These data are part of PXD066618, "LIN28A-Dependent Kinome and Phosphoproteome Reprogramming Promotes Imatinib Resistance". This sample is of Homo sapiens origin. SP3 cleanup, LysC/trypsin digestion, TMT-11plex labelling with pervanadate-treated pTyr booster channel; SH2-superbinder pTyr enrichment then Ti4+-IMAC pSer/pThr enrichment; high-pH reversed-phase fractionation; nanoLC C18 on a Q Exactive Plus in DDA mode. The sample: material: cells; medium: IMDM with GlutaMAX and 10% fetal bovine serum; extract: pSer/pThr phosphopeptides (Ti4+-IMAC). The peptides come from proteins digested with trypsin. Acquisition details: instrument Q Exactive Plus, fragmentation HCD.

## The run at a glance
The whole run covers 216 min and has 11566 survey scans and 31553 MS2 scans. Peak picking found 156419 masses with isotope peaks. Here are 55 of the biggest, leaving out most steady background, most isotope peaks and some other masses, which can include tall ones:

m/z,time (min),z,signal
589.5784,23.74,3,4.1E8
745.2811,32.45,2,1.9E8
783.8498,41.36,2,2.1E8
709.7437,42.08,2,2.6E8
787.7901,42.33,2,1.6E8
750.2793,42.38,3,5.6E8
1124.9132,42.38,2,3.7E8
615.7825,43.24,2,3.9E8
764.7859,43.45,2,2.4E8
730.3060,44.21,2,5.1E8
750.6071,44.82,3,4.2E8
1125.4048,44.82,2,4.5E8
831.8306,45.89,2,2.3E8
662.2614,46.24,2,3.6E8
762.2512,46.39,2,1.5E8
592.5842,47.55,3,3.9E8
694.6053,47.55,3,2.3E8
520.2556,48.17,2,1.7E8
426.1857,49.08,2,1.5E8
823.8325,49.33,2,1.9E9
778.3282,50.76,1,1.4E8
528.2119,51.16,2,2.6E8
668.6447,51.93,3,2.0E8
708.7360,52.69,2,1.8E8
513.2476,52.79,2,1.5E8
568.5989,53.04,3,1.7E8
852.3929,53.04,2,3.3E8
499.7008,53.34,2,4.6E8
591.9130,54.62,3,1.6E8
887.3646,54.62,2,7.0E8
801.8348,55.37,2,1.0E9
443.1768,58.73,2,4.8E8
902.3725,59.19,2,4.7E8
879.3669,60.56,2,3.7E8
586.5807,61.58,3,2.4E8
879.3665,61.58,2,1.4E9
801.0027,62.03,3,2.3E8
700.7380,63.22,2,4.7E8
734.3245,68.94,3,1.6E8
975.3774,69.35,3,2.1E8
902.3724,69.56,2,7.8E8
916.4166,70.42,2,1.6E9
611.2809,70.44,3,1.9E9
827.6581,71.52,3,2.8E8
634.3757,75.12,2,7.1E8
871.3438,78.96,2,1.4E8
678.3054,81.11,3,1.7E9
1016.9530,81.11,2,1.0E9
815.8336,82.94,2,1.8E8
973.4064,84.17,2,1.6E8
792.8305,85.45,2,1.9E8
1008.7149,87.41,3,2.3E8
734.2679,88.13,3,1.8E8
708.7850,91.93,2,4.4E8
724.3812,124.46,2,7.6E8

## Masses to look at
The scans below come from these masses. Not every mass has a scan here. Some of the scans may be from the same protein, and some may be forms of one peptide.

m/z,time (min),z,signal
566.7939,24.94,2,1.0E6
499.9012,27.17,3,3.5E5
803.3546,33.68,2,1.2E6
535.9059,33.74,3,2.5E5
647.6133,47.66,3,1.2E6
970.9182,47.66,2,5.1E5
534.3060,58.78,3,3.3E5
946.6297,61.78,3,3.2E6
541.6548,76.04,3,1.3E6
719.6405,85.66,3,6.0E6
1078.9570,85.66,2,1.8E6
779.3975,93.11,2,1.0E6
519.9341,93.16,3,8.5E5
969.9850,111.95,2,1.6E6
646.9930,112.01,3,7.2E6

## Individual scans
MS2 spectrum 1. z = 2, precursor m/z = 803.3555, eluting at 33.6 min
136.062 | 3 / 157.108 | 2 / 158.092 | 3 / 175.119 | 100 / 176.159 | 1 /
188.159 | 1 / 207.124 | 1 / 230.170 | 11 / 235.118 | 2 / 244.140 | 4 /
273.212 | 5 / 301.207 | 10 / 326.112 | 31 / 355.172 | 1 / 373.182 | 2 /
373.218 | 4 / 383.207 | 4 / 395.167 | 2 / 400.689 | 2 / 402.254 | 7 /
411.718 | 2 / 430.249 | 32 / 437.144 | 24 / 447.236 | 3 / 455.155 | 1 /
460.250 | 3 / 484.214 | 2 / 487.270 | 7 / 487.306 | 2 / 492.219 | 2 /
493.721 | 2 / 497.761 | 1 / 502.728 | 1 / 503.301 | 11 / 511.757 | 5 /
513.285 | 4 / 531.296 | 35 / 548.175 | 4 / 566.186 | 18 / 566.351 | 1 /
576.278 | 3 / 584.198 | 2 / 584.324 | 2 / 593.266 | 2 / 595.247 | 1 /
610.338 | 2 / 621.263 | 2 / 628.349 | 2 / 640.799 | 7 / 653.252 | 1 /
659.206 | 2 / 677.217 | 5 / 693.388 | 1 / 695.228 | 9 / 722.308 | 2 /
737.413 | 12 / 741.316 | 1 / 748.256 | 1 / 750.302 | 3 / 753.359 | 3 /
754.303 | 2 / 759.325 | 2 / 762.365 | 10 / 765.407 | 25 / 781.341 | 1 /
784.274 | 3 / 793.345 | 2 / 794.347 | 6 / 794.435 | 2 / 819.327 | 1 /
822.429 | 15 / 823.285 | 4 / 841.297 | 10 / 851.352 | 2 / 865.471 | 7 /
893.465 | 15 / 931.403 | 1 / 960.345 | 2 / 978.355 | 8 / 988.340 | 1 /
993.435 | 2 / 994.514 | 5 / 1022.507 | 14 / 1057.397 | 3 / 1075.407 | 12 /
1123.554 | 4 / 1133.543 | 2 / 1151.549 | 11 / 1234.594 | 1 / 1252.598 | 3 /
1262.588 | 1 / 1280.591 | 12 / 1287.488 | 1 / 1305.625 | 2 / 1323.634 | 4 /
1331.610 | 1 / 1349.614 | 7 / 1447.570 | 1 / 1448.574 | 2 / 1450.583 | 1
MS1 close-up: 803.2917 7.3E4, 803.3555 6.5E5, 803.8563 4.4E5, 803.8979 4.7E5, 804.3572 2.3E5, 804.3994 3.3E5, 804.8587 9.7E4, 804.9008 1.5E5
ID: [TMT6plex]-AETPHGAEEEC[Trioxidation]R
Chance of being right: 90%
Runners-up: n/a
Source protein: Transforming acidic coiled-coil-containing protein 3 (TACC3, Q9Y6A5)
Marked peaks: 175.12: y_1, 326.11: y_2, 455.16: y_3, 584.20: y_4, 784.27: y_6, 841.30: y_7, 978.36: y_8, 1075.41: y_9, 653.25: y_11²⁺, 301.21: b_1, 430.25: b_2, 531.30: b_3, 628.35: b_4, 765.41: b_5, 822.43: b_6, 411.72: b_6²⁺, 893.47: b_7, 447.24: b_7²⁺, 1022.51: b_8, 511.76: b_8²⁺, 1151.55: b_9, 576.28: b_9²⁺, 1280.59: b_10, 640.80: b_10²⁺, 157.11: y_1-H2O, 158.09: y_1-NH3, 437.14: y_3-H2O, 566.19: y_4-H2O, 695.23: y_5-H2O, 823.29: y_7-H2O, 960.35: y_8-H2O, 1057.40: y_9-H2O, 1287.49: y_11-H2O, 513.29: b_3-H2O, 610.34: b_4-H2O, 1133.54: b_9-H2O, 1262.59: b_10-H2O, 273.21: a_1, 402.25: a_2, 503.30: a_3, 737.41: a_5, 794.44: a_6, 865.47: a_7, 994.51: a_8, 1123.55: a_9, 1252.60: a_10, 794.35: p-H2O²⁺, 207.12: internal PH-CO, 235.12: internal PH, 395.17: internal HGAE, 492.22: internal PHGAE, 621.26: internal PHGAEE, 230.17: whole tag

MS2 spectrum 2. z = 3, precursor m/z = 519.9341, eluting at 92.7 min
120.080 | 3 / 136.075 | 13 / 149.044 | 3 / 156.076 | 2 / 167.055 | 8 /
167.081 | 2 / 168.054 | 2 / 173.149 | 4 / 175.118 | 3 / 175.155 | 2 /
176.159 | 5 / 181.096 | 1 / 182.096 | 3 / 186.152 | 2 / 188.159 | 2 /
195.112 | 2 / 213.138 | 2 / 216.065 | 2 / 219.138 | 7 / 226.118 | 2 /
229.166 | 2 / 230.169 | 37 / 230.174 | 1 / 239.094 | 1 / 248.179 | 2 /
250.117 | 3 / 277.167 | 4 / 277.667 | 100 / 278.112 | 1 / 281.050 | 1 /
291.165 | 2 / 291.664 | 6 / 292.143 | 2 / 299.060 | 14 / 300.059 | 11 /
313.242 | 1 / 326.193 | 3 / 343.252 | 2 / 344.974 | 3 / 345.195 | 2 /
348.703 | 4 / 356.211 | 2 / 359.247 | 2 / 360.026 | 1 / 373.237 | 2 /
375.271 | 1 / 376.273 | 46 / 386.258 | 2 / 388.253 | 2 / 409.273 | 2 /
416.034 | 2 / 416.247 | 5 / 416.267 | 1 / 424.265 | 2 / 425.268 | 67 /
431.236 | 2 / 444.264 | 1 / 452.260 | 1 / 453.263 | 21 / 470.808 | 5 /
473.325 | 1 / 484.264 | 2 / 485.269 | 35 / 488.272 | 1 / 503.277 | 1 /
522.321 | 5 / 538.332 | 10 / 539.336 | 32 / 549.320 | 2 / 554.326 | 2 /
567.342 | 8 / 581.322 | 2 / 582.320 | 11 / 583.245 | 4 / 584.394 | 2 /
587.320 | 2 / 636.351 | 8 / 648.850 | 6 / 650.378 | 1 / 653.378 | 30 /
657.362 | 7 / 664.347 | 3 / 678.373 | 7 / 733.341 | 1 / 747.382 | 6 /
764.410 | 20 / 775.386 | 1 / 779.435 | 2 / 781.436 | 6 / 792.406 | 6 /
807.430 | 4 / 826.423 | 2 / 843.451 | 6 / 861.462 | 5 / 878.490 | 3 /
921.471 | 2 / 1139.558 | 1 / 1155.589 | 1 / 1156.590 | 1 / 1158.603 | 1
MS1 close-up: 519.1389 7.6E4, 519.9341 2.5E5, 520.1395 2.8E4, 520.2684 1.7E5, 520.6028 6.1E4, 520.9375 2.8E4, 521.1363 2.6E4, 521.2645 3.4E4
ID: [TMT6plex]-WS[Phospho]PPQNYK[TMT6plex]
Chance of being right: 99%
Runners-up: n/a
Source protein: Abscission/NoCut checkpoint regulator (ZFYVE19, Q96K21)
Marked peaks: 376.27: y_1, 539.34: y_2, 653.38: y_3, 781.44: y_4, 878.49: y_5, 488.27: y_6²⁺, 416.25: b_1, 583.25: b_2, 359.25: y_1-NH3, 636.35: y_3-NH3, 764.41: y_4-NH3, 861.46: y_5-NH3, 431.24: y_5-NH3²⁺, 485.27: b_2-H3PO4, 582.32: b_3-H3PO4, 807.43: b_5-H3PO4, 921.47: b_6-H3PO4, 388.25: a_1, 136.08: immonium Y, 230.17: whole tag

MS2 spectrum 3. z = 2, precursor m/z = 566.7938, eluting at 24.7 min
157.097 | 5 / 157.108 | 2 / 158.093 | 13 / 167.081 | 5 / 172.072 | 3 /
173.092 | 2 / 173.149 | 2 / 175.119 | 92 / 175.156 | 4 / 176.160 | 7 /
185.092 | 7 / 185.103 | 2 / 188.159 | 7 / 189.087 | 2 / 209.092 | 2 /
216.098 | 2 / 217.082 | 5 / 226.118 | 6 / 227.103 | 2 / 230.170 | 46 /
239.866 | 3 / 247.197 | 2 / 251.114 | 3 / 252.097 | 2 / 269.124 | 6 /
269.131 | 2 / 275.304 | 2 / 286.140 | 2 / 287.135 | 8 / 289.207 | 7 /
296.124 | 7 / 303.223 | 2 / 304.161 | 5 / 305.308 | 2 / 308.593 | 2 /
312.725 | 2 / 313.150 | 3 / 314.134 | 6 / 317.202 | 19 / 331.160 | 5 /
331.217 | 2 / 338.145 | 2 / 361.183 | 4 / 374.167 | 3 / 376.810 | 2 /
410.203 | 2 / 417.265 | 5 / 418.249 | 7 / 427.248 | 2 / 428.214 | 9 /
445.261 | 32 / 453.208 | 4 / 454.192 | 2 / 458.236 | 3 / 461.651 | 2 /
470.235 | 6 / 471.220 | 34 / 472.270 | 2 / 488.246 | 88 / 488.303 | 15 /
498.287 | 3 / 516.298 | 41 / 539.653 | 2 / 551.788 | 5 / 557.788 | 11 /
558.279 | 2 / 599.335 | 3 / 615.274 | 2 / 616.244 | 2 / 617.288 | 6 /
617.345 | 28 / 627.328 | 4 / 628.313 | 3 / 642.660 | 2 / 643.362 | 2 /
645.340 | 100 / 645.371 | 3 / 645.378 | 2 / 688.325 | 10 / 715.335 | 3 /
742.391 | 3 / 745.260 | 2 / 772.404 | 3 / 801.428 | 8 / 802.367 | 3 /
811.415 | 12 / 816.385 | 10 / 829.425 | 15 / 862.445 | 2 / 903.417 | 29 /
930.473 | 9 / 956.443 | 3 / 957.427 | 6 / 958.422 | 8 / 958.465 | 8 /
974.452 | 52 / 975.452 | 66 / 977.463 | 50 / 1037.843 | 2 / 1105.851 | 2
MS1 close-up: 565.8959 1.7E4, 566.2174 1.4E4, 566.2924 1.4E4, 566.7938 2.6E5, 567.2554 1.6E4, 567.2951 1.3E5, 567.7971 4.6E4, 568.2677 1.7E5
ID: [TMT6plex]-SQAEPSER
Chance of being right: 99%
Runners-up: n/a
Source protein: U4/U6.U5 tri-snRNP-associated protein 1 (SART1, O43290)
Marked peaks: 175.12: y_1, 304.16: y_2, 488.25: y_4, 617.29: y_5, 688.33: y_6, 816.39: y_7, 317.20: b_1, 445.26: b_2, 516.30: b_3, 645.34: b_4, 742.39: b_5, 829.43: b_6, 958.47: b_7, 157.11: y_1-H2O, 158.09: y_1-NH3, 287.14: y_2-NH3, 374.17: y_3-NH3, 470.24: y_4-H2O, 471.22: y_4-NH3, 427.25: b_2-H2O, 498.29: b_3-H2O, 627.33: b_4-H2O, 628.31: b_4-NH3, 811.42: b_6-H2O, 289.21: a_1, 417.27: a_2, 488.30: a_3, 617.35: a_4, 801.43: a_6, 930.47: a_7, 557.79: p-H2O²⁺, 558.28: p-NH3²⁺, 157.10: internal PS-CO, 167.08: internal PS-H2O, 185.09: internal PS, 189.09: internal SE-CO, 209.09: internal EP-H2O, 217.08: internal SE, 227.10: internal EP, 296.12: internal EPS-H2O, 314.13: internal EPS, 230.17: whole tag

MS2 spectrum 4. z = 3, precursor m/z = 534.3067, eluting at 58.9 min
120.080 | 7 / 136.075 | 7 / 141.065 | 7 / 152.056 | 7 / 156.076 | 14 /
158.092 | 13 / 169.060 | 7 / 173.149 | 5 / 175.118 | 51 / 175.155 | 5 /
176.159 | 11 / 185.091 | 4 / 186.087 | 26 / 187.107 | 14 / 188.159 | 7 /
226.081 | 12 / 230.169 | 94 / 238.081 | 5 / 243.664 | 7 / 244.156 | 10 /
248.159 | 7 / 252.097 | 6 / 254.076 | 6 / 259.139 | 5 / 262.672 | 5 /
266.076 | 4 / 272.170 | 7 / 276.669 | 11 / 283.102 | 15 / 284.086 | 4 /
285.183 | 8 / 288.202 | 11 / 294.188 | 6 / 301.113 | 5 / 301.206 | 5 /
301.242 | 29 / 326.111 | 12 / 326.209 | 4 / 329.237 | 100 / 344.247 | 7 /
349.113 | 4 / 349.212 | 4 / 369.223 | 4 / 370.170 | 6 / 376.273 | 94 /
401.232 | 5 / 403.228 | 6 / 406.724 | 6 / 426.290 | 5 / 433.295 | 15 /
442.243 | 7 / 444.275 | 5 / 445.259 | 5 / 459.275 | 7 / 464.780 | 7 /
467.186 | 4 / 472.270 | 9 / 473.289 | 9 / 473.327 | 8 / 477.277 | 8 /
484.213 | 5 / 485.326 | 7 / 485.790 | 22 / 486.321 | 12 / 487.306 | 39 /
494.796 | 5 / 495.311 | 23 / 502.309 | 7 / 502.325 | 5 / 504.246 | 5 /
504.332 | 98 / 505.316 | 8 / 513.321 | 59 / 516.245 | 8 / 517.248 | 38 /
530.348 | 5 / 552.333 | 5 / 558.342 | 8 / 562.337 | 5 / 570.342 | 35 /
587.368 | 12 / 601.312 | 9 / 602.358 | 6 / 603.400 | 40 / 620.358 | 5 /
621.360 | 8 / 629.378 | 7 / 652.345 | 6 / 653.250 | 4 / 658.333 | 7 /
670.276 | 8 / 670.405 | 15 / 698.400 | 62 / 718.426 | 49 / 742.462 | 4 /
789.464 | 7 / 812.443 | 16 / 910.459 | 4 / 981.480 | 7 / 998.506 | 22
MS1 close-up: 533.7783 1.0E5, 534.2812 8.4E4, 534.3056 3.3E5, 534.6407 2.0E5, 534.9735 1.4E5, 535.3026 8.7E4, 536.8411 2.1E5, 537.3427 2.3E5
ID: [TMT6plex]-VPSGQNADVQK[TMT6plex]
Chance of being right: 99%
Runners-up: n/a
Source protein: N-alpha-acetyltransferase 50 (NAA50, Q9GZZ1)
Marked peaks: 376.27: y_1, 504.33: y_2, 603.40: y_3, 718.43: y_4, 789.46: y_5, 329.24: b_1, 426.29: b_2, 513.32: b_3, 570.34: b_4, 698.40: b_5, 812.44: b_6, 998.51: b_8, 486.32: y_2-H2O, 487.31: y_2-NH3, 244.16: y_2-NH3²⁺, 495.31: b_3-H2O, 552.33: b_4-H2O, 981.48: b_8-NH3, 301.24: a_1, 485.33: a_3, 670.41: a_5, 158.09: internal GQ-CO, 185.09: internal PS, 186.09: internal GQ, 301.11: internal NAD, 370.17: internal PSGQ, 484.21: internal PSGQN, 230.17: whole tag

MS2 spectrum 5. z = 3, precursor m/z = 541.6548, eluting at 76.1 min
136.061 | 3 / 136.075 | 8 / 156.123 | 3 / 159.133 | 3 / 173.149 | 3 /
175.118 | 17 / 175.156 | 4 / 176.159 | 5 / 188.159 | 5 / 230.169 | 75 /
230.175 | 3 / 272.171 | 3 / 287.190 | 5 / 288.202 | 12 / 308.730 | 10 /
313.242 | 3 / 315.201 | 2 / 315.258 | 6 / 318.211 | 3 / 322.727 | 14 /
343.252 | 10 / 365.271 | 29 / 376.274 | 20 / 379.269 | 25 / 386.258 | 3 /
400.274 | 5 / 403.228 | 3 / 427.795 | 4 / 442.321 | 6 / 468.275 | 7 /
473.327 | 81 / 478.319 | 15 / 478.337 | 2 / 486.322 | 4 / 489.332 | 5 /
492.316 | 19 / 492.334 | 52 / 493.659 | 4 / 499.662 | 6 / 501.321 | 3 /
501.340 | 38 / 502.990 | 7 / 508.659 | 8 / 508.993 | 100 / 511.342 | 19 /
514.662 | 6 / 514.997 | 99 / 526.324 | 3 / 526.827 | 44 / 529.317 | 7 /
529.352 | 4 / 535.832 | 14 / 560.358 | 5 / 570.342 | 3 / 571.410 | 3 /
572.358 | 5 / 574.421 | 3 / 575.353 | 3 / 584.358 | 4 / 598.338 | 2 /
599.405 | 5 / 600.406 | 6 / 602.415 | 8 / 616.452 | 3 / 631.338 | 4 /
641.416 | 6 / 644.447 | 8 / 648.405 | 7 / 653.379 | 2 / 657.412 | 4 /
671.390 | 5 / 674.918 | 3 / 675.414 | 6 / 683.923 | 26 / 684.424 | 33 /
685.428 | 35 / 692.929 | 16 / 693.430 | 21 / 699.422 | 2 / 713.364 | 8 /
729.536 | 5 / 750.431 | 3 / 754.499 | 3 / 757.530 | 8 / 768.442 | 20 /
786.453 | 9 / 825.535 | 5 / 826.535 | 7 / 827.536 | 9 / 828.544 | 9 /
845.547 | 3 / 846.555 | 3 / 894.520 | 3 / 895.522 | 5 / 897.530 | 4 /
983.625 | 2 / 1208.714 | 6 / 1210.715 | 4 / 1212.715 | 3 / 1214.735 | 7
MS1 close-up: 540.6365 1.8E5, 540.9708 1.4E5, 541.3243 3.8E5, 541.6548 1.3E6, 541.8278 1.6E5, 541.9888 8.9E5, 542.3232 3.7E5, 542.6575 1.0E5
ID: [TMT6plex]-GK[TMT6plex]LPES[Phospho]PK[TMT6plex]
Chance of being right: 99%
Runners-up: n/a
Source protein: Nucleolar transcription factor 1 (UBTF, P17480)
Marked peaks: 376.27: y_1, 473.33: y_2, 287.19: b_1, 644.45: b_2, 322.73: b_2²⁺, 757.53: b_3, 379.27: b_3²⁺, 427.80: b_4²⁺, 983.63: b_5, 492.32: b_5²⁺, 671.39: y_4-H3PO4, 768.44: y_5-H3PO4, 526.83: b_6-H3PO4²⁺, 575.35: b_7-H3PO4²⁺, 616.45: a_2, 729.54: a_3, 508.99: p-H3PO4³⁺, 230.17: whole tag

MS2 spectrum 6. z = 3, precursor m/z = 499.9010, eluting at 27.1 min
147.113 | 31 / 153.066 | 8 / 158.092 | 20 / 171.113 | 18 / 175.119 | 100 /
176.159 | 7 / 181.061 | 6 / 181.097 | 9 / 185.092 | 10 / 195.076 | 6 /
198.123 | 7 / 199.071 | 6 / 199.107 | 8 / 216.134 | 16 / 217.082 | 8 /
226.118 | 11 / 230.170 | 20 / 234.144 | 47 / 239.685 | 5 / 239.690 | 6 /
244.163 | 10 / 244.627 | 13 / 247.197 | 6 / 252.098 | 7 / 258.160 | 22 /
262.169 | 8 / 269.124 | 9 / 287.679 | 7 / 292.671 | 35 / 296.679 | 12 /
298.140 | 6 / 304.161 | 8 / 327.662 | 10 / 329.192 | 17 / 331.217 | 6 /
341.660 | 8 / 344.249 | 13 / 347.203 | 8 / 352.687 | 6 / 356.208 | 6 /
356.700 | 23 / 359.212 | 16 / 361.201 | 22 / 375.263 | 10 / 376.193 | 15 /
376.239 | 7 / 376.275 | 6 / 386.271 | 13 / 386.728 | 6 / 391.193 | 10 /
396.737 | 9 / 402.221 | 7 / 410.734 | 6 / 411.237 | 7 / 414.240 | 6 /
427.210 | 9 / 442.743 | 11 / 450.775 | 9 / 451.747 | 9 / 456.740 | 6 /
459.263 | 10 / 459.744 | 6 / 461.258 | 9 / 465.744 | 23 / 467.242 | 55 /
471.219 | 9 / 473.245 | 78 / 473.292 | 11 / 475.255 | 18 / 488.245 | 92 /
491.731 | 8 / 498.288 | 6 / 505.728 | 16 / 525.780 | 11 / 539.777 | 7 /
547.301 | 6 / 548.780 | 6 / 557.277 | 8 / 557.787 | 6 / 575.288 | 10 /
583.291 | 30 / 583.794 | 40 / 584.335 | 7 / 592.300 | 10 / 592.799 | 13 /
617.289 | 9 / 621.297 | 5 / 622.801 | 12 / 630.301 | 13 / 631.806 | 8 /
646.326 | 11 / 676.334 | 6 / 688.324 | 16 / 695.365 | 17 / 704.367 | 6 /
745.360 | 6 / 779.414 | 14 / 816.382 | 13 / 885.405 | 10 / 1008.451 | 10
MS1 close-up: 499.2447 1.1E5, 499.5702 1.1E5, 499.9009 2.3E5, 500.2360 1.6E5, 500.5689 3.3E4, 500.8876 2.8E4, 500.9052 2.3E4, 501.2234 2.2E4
Relative to scan 3, this peptide measures about 365.11 Da heavier. Shared peaks include scan 3's y_1, y_2, y_4, y_5, y_6 and y_7.
ID: [TMT6plex]-ERS[Phospho]QAEPSER
Chance of being right: 99%
Runners-up: n/a
Source protein: U4/U6.U5 tri-snRNP-associated protein 1 (SART1, O43290)
Marked peaks: 175.12: y_1, 304.16: y_2, 391.19: y_3, 488.25: y_4, 244.63: y_4²⁺, 617.29: y_5, 688.32: y_6, 816.38: y_7, 359.21: b_1, 258.16: b_2²⁺, 341.66: b_3²⁺, 505.73: b_6²⁺, 158.09: y_1-NH3, 471.22: y_4-NH3, 885.41: y_8-H3PO4, 498.29: b_2-NH3, 584.34: b_3-H3PO4, 292.67: b_3-H3PO4²⁺, 356.70: b_4-H3PO4²⁺, 456.74: b_6-H3PO4²⁺, 548.78: b_8-H3PO4²⁺, 331.22: a_1, 467.24: p-H3PO4³⁺, 298.14: internal AEP, 230.17: whole tag
Apparently also in the isolation window: [TMT6plex]-EESTSSGNVSNR, 3+, precursor 499.24. Ions: 376.19: y_3, 575.29: b_3, 646.33: y_6, 676.33: b_4

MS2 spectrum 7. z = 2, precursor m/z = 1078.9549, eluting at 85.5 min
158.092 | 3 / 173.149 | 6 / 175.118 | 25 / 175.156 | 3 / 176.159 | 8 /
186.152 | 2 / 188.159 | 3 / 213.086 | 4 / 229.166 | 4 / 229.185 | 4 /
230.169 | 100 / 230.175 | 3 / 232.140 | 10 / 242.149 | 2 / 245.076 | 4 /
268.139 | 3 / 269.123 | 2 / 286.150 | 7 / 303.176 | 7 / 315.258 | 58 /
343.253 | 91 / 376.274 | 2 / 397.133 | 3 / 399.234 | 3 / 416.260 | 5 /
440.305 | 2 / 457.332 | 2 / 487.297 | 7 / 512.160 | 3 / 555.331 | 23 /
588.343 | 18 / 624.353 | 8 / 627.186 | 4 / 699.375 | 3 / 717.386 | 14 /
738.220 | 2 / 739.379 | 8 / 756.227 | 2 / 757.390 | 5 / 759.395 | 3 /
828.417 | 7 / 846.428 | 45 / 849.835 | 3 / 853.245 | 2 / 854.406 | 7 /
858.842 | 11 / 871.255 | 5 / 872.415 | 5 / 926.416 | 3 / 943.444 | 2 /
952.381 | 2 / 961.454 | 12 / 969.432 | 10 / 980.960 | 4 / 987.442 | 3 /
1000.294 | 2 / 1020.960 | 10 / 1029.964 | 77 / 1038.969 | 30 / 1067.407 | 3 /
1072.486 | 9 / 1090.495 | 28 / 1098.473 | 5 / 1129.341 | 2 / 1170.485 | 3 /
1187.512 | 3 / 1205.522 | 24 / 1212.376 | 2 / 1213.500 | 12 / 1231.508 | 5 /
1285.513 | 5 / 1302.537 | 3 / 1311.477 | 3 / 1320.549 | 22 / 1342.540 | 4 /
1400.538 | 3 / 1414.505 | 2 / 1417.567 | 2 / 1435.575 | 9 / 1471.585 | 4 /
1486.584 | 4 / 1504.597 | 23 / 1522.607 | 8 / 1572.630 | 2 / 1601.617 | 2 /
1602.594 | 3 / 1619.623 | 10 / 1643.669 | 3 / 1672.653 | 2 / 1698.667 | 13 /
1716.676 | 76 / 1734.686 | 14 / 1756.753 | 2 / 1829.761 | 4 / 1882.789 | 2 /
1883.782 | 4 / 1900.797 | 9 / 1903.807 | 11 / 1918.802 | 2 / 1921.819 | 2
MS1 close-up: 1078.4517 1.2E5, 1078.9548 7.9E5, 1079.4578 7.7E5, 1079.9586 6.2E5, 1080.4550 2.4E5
ID: [TMT6plex]-LPDS[Phospho]DDDEDEETAIQR
Chance of being right: 99%
Runners-up: n/a
Source protein: Abscission/NoCut checkpoint regulator (ZFYVE19, Q96K21)
Marked peaks: 175.12: y_1, 303.18: y_2, 416.26: y_3, 487.30: y_4, 588.34: y_5, 717.39: y_6, 846.43: y_7, 961.45: y_8, 1090.50: y_9, 1205.52: y_10, 1320.55: y_11, 1435.58: y_12, 343.25: b_1, 440.31: b_2, 555.33: b_3, 952.38: b_6, 1067.41: b_7, 1311.48: b_9, 158.09: y_1-NH3, 286.15: y_2-NH3, 399.23: y_3-NH3, 699.38: y_6-H2O, 828.42: y_7-H2O, 943.44: y_8-H2O, 1072.49: y_9-H2O, 1187.51: y_10-H2O, 1302.54: y_11-H2O, 1417.57: y_12-H2O, 1504.60: y_13-H3PO4, 1619.62: y_14-H3PO4, 1716.68: y_15-H3PO4, 858.84: y_15-H3PO4²⁺, 624.35: b_4-H3PO4, 739.38: b_5-H3PO4, 854.41: b_6-H3PO4, 969.43: b_7-H3PO4, 1098.47: b_8-H3PO4, 1213.50: b_9-H3PO4, 1342.54: b_10-H3PO4, 1471.59: b_11-H3PO4, 1572.63: b_12-H3PO4, 1643.67: b_13-H3PO4, 1756.75: b_14-H3PO4, 315.26: a_1, 1029.96: p-H3PO4²⁺, 213.09: internal PD, 242.15: internal IQ, 245.08: internal DE, 230.17: whole tag

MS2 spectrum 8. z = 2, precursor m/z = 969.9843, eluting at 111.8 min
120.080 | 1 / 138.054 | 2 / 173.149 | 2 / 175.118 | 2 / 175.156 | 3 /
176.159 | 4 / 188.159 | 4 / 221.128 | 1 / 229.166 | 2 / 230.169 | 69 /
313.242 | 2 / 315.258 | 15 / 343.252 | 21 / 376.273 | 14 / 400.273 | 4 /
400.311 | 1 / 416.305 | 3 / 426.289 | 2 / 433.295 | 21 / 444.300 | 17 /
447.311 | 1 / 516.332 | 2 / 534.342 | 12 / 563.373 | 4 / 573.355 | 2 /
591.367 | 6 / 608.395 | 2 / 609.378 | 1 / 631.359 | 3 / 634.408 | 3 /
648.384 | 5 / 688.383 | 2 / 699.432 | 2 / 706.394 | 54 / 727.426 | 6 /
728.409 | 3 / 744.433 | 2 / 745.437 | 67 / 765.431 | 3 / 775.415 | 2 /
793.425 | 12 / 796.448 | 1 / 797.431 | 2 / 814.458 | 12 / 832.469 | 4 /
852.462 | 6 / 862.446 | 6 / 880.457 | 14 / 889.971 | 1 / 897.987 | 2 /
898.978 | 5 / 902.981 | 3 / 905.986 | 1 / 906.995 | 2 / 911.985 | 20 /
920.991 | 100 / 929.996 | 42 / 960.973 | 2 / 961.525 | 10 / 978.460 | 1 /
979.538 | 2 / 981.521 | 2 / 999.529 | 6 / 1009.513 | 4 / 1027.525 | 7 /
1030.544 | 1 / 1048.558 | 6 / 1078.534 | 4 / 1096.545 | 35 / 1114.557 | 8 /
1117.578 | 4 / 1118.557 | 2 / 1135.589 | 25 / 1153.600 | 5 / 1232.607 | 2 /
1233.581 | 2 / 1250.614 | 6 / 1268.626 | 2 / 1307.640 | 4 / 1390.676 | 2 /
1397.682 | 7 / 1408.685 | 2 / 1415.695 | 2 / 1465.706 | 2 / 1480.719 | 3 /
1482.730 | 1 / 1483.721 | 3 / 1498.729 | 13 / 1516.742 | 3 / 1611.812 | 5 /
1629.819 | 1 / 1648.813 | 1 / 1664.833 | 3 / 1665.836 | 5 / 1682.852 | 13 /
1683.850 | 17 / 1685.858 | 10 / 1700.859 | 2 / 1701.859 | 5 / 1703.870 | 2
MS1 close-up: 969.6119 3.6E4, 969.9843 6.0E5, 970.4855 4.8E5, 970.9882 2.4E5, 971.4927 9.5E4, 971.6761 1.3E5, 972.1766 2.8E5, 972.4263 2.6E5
ID: [TMT6plex]-LTFDSSFS[Phospho]PNTGK[TMT6plex]
Chance of being right: 98%
Runners-up: n/a
Source protein: Non-selective voltage-gated ion channel VDAC1 (VDAC1, P21796)
Marked peaks: 376.27: y_1, 433.30: y_2, 534.34: y_3, 648.38: y_4, 745.44: y_5, 343.25: b_1, 444.30: b_2, 591.37: b_3, 706.39: b_4, 793.43: b_5, 880.46: b_6, 1027.53: b_7, 516.33: y_3-H2O, 631.36: y_4-NH3, 727.43: y_5-H2O, 728.41: y_5-NH3, 814.46: y_6-H3PO4, 961.53: y_7-H3PO4, 1048.56: y_8-H3PO4, 1135.59: y_9-H3PO4, 1250.61: y_10-H3PO4, 1397.68: y_11-H3PO4, 1498.73: y_12-H3PO4, 426.29: b_2-H2O, 573.36: b_3-H2O, 688.38: b_4-H2O, 775.42: b_5-H2O, 862.45: b_6-H2O, 1009.51: b_7-H2O, 1096.55: b_8-H3PO4, 1307.64: b_10-H3PO4, 1408.69: b_11-H3PO4, 1465.71: b_12-H3PO4, 315.26: a_1, 416.31: a_2, 563.37: a_3, 765.43: a_5, 852.46: a_6, 999.53: a_7, 920.99: p-H3PO4²⁺, 960.97: p-H2O²⁺, 120.08: immonium F, 230.17: whole tag

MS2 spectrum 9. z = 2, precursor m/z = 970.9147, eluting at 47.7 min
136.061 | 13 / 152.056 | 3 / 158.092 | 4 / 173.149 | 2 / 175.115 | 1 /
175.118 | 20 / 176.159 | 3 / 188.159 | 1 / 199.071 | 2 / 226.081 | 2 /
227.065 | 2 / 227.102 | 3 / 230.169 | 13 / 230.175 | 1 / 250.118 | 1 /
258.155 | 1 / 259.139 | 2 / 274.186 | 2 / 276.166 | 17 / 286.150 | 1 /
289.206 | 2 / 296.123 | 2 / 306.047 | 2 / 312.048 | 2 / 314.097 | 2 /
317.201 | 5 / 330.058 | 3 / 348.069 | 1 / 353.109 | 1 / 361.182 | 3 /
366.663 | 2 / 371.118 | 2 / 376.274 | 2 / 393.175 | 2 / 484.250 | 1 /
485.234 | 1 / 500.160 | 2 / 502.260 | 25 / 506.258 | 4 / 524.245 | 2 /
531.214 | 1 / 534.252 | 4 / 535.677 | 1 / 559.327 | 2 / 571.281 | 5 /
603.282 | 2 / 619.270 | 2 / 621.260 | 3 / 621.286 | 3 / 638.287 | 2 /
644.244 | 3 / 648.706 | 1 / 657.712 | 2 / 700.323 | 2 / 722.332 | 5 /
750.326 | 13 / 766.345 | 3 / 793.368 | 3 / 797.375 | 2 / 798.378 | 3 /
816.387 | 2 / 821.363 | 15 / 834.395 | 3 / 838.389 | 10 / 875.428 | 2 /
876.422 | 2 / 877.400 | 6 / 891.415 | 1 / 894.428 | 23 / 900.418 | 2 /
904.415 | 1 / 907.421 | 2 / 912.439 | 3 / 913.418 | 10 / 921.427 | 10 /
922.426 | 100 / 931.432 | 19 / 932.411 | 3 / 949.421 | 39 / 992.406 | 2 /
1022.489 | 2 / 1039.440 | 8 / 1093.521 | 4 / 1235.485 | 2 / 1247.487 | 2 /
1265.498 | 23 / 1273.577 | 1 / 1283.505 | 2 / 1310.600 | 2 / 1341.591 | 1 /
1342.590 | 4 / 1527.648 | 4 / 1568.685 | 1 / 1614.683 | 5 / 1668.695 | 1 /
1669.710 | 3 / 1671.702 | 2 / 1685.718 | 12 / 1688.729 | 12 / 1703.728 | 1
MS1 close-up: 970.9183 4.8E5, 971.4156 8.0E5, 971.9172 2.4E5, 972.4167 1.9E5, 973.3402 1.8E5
ID: [TMT6plex]-SGC[Carbamidomethyl]SEAQPPES[Phospho]PETR
Chance of being right: 99%
Runners-up: n/a
Source protein: Transforming acidic coiled-coil-containing protein 3 (TACC3, Q9Y6A5)
Marked peaks: 175.12: y_1, 276.17: y_2, 502.26: y_4, 992.41: y_8, 317.20: b_1, 534.25: b_3, 621.29: b_4, 750.33: b_5, 821.36: b_6, 949.42: b_7, 158.09: y_1-NH3, 258.16: y_2-H2O, 259.14: y_2-NH3, 484.25: y_4-H2O, 485.23: y_4-NH3, 571.28: y_5-H3PO4, 700.32: y_6-H3PO4, 797.38: y_7-H3PO4, 894.43: y_8-H3PO4, 1022.49: y_9-H3PO4, 1093.52: y_10-H3PO4, 1341.59: b_11-H3PO4, 289.21: a_1, 506.26: a_3, 722.33: a_5, 793.37: a_6, 921.43: a_7, 230.17: whole tag

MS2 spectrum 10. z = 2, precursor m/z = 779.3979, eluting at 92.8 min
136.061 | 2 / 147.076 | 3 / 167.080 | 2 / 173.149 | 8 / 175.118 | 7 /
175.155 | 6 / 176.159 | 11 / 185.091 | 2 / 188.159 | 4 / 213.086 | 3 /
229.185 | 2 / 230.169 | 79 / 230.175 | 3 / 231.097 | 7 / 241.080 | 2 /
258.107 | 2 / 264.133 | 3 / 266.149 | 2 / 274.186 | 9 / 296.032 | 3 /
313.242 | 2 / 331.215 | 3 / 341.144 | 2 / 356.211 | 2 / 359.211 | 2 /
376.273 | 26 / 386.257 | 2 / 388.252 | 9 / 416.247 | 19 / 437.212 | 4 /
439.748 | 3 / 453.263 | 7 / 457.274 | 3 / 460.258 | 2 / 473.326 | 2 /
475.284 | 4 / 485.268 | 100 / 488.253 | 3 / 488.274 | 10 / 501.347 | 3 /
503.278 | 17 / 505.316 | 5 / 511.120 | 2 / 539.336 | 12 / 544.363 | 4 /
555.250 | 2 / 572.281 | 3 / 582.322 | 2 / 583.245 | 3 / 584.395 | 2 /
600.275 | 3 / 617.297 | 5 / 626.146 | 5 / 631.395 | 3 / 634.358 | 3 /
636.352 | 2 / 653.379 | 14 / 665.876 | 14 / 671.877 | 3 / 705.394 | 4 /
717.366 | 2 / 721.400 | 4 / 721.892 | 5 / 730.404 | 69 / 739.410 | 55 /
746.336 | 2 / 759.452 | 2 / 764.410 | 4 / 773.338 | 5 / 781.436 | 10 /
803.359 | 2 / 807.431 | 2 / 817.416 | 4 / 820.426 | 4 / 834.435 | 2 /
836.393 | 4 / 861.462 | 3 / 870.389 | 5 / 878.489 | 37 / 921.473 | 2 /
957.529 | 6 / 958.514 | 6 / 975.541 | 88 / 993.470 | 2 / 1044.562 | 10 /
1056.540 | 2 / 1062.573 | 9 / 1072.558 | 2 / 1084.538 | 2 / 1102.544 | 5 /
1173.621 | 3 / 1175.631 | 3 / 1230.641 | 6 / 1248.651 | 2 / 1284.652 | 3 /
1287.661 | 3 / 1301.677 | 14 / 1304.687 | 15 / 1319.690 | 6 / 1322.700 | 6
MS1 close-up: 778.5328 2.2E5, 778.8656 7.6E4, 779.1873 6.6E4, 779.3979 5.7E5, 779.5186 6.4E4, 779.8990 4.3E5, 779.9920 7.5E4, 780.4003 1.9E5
Same neutral mass as scan 2, at another charge and at about the same time. Recurring here: scan 2's b_1, b_2, y_1, y_2, y_3, y_4, y_5 and y_6²⁺.
ID: [TMT6plex]-WS[Phospho]PPQNYK[TMT6plex]
Chance of being right: 99%
Runners-up: n/a
Source protein: Abscission/NoCut checkpoint regulator (ZFYVE19, Q96K21)
Marked peaks: 376.27: y_1, 539.34: y_2, 653.38: y_3, 781.44: y_4, 878.49: y_5, 439.75: y_5²⁺, 975.54: y_6, 488.27: y_6²⁺, 416.25: b_1, 583.25: b_2, 636.35: y_3-NH3, 764.41: y_4-NH3, 861.46: y_5-NH3, 958.51: y_6-NH3, 1044.56: y_7-H3PO4, 485.27: b_2-H3PO4, 582.32: b_3-H3PO4, 807.43: b_5-H3PO4, 921.47: b_6-H3PO4, 1084.54: b_7-H3PO4, 388.25: a_1, 555.25: a_2, 730.40: p-H3PO4²⁺, 437.21: internal PPQN, 600.28: internal PPQNY, 230.17: whole tag

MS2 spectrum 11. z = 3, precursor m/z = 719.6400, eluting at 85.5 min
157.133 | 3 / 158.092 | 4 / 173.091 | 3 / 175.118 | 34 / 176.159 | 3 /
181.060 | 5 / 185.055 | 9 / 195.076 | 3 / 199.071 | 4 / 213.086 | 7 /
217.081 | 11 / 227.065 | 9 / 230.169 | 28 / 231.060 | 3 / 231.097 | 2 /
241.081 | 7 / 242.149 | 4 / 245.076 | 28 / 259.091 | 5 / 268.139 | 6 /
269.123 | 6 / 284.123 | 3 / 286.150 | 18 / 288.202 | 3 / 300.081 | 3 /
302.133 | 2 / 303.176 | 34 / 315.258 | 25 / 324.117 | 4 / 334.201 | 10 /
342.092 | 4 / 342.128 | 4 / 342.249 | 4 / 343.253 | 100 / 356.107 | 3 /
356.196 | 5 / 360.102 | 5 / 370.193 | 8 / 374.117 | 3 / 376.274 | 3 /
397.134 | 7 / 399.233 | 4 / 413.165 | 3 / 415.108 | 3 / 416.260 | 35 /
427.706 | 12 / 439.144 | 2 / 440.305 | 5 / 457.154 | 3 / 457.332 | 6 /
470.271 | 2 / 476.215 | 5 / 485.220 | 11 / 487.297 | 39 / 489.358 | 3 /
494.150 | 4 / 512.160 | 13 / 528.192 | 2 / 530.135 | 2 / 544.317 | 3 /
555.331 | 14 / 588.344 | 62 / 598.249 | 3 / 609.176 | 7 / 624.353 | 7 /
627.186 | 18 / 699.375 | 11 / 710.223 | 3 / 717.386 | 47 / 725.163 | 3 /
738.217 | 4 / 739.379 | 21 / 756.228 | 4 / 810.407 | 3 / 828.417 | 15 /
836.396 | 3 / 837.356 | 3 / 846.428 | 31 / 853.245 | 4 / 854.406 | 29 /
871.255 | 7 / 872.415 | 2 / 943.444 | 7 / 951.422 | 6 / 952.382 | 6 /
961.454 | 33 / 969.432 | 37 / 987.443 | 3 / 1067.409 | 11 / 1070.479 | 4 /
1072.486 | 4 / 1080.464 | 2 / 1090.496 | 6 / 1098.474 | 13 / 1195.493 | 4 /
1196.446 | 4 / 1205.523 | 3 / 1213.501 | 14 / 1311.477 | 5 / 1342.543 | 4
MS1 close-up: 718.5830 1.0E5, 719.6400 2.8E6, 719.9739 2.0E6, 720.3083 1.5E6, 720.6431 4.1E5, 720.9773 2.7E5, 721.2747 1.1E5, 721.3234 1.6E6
Same neutral mass as scan 7, at another charge and at about the same time. Shared peaks include that scan's y_3, y_4, y_5, y_6, y_7, y_8, y_9 and y_10.
ID: [TMT6plex]-LPDS[Phospho]DDDEDEETAIQR
Chance of being right: 99%
Runners-up: n/a
Source protein: Abscission/NoCut checkpoint regulator (ZFYVE19, Q96K21)
Marked peaks: 175.12: y_1, 303.18: y_2, 416.26: y_3, 487.30: y_4, 588.34: y_5, 717.39: y_6, 846.43: y_7, 961.45: y_8, 1090.50: y_9, 1205.52: y_10, 343.25: b_1, 440.31: b_2, 555.33: b_3, 837.36: b_5, 952.38: b_6, 1067.41: b_7, 1196.45: b_8, 1311.48: b_9, 158.09: y_1-NH3, 286.15: y_2-NH3, 399.23: y_3-NH3, 470.27: y_4-NH3, 699.38: y_6-H2O, 828.42: y_7-H2O, 943.44: y_8-H2O, 1072.49: y_9-H2O, 624.35: b_4-H3PO4, 739.38: b_5-H3PO4, 854.41: b_6-H3PO4, 969.43: b_7-H3PO4, 1098.47: b_8-H3PO4, 1213.50: b_9-H3PO4, 1342.54: b_10-H3PO4, 315.26: a_1, 173.09: internal TA, 213.09: internal PD, 217.08: internal DE-CO, 227.07: internal DE-H2O, 231.06: internal DD, 231.10: internal ET, 241.08: internal EE-H2O, 242.15: internal IQ, 245.08: internal DE, 259.09: internal EE, 284.12: internal ETA-H2O, 302.13: internal ETA, 342.09: internal DDE-H2O, 356.11: internal EDE-H2O, 360.10: internal DDE, 374.12: internal EDE, 725.16: internal PDS[Phospho]DDD, 230.17: whole tag

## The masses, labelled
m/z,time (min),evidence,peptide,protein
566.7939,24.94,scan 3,[TMT6plex]-SQAEPSER,SART1
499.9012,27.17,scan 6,[TMT6plex]-ERS[Phospho]QAEPSER,SART1
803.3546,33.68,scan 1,[TMT6plex]-AETPHGAEEEC[Trioxidation]R,TACC3
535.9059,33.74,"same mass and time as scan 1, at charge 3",[TMT6plex]-AETPHGAEEEC[Trioxidation]R,TACC3
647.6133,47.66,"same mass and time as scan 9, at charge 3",[TMT6plex]-SGC[Carbamidomethyl]SEAQPPES[Phospho]PETR,TACC3
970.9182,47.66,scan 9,[TMT6plex]-SGC[Carbamidomethyl]SEAQPPES[Phospho]PETR,TACC3
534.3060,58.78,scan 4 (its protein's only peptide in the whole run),[TMT6plex]-VPSGQNADVQK[TMT6plex],NAA50 (rests on one peptide)
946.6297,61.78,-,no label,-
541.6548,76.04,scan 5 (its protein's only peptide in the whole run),[TMT6plex]-GK[TMT6plex]LPES[Phospho]PK[TMT6plex],UBTF (rests on one peptide)
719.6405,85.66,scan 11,[TMT6plex]-LPDS[Phospho]DDDEDEETAIQR,ZFYVE19
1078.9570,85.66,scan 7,[TMT6plex]-LPDS[Phospho]DDDEDEETAIQR,ZFYVE19
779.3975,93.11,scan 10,[TMT6plex]-WS[Phospho]PPQNYK[TMT6plex],ZFYVE19
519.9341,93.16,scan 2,[TMT6plex]-WS[Phospho]PPQNYK[TMT6plex],ZFYVE19
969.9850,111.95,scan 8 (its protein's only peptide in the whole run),[TMT6plex]-LTFDSSFS[Phospho]PNTGK[TMT6plex],VDAC1 (rests on one peptide)
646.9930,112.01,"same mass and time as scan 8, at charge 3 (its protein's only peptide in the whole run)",[TMT6plex]-LTFDSSFS[Phospho]PNTGK[TMT6plex],VDAC1 (rests on one peptide)

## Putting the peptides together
- Scans 1 and 9: 2 peptides of Transforming acidic coiled-coil-containing protein 3 (TACC3, Q9Y6A5). These scans cover residues 226-237 and 424-438 of its 838 residues.
- Scans 2, 7, 10 and 11: 2 peptides of Abscission/NoCut checkpoint regulator (ZFYVE19, Q96K21). These scans cover residues 143-150 and 351-366 of its 471 residues.
- Scans 3 and 6: 2 peptides of U4/U6.U5 tri-snRNP-associated protein 1 (SART1, O43290). These scans cover residues 82-91 of its 800 residues.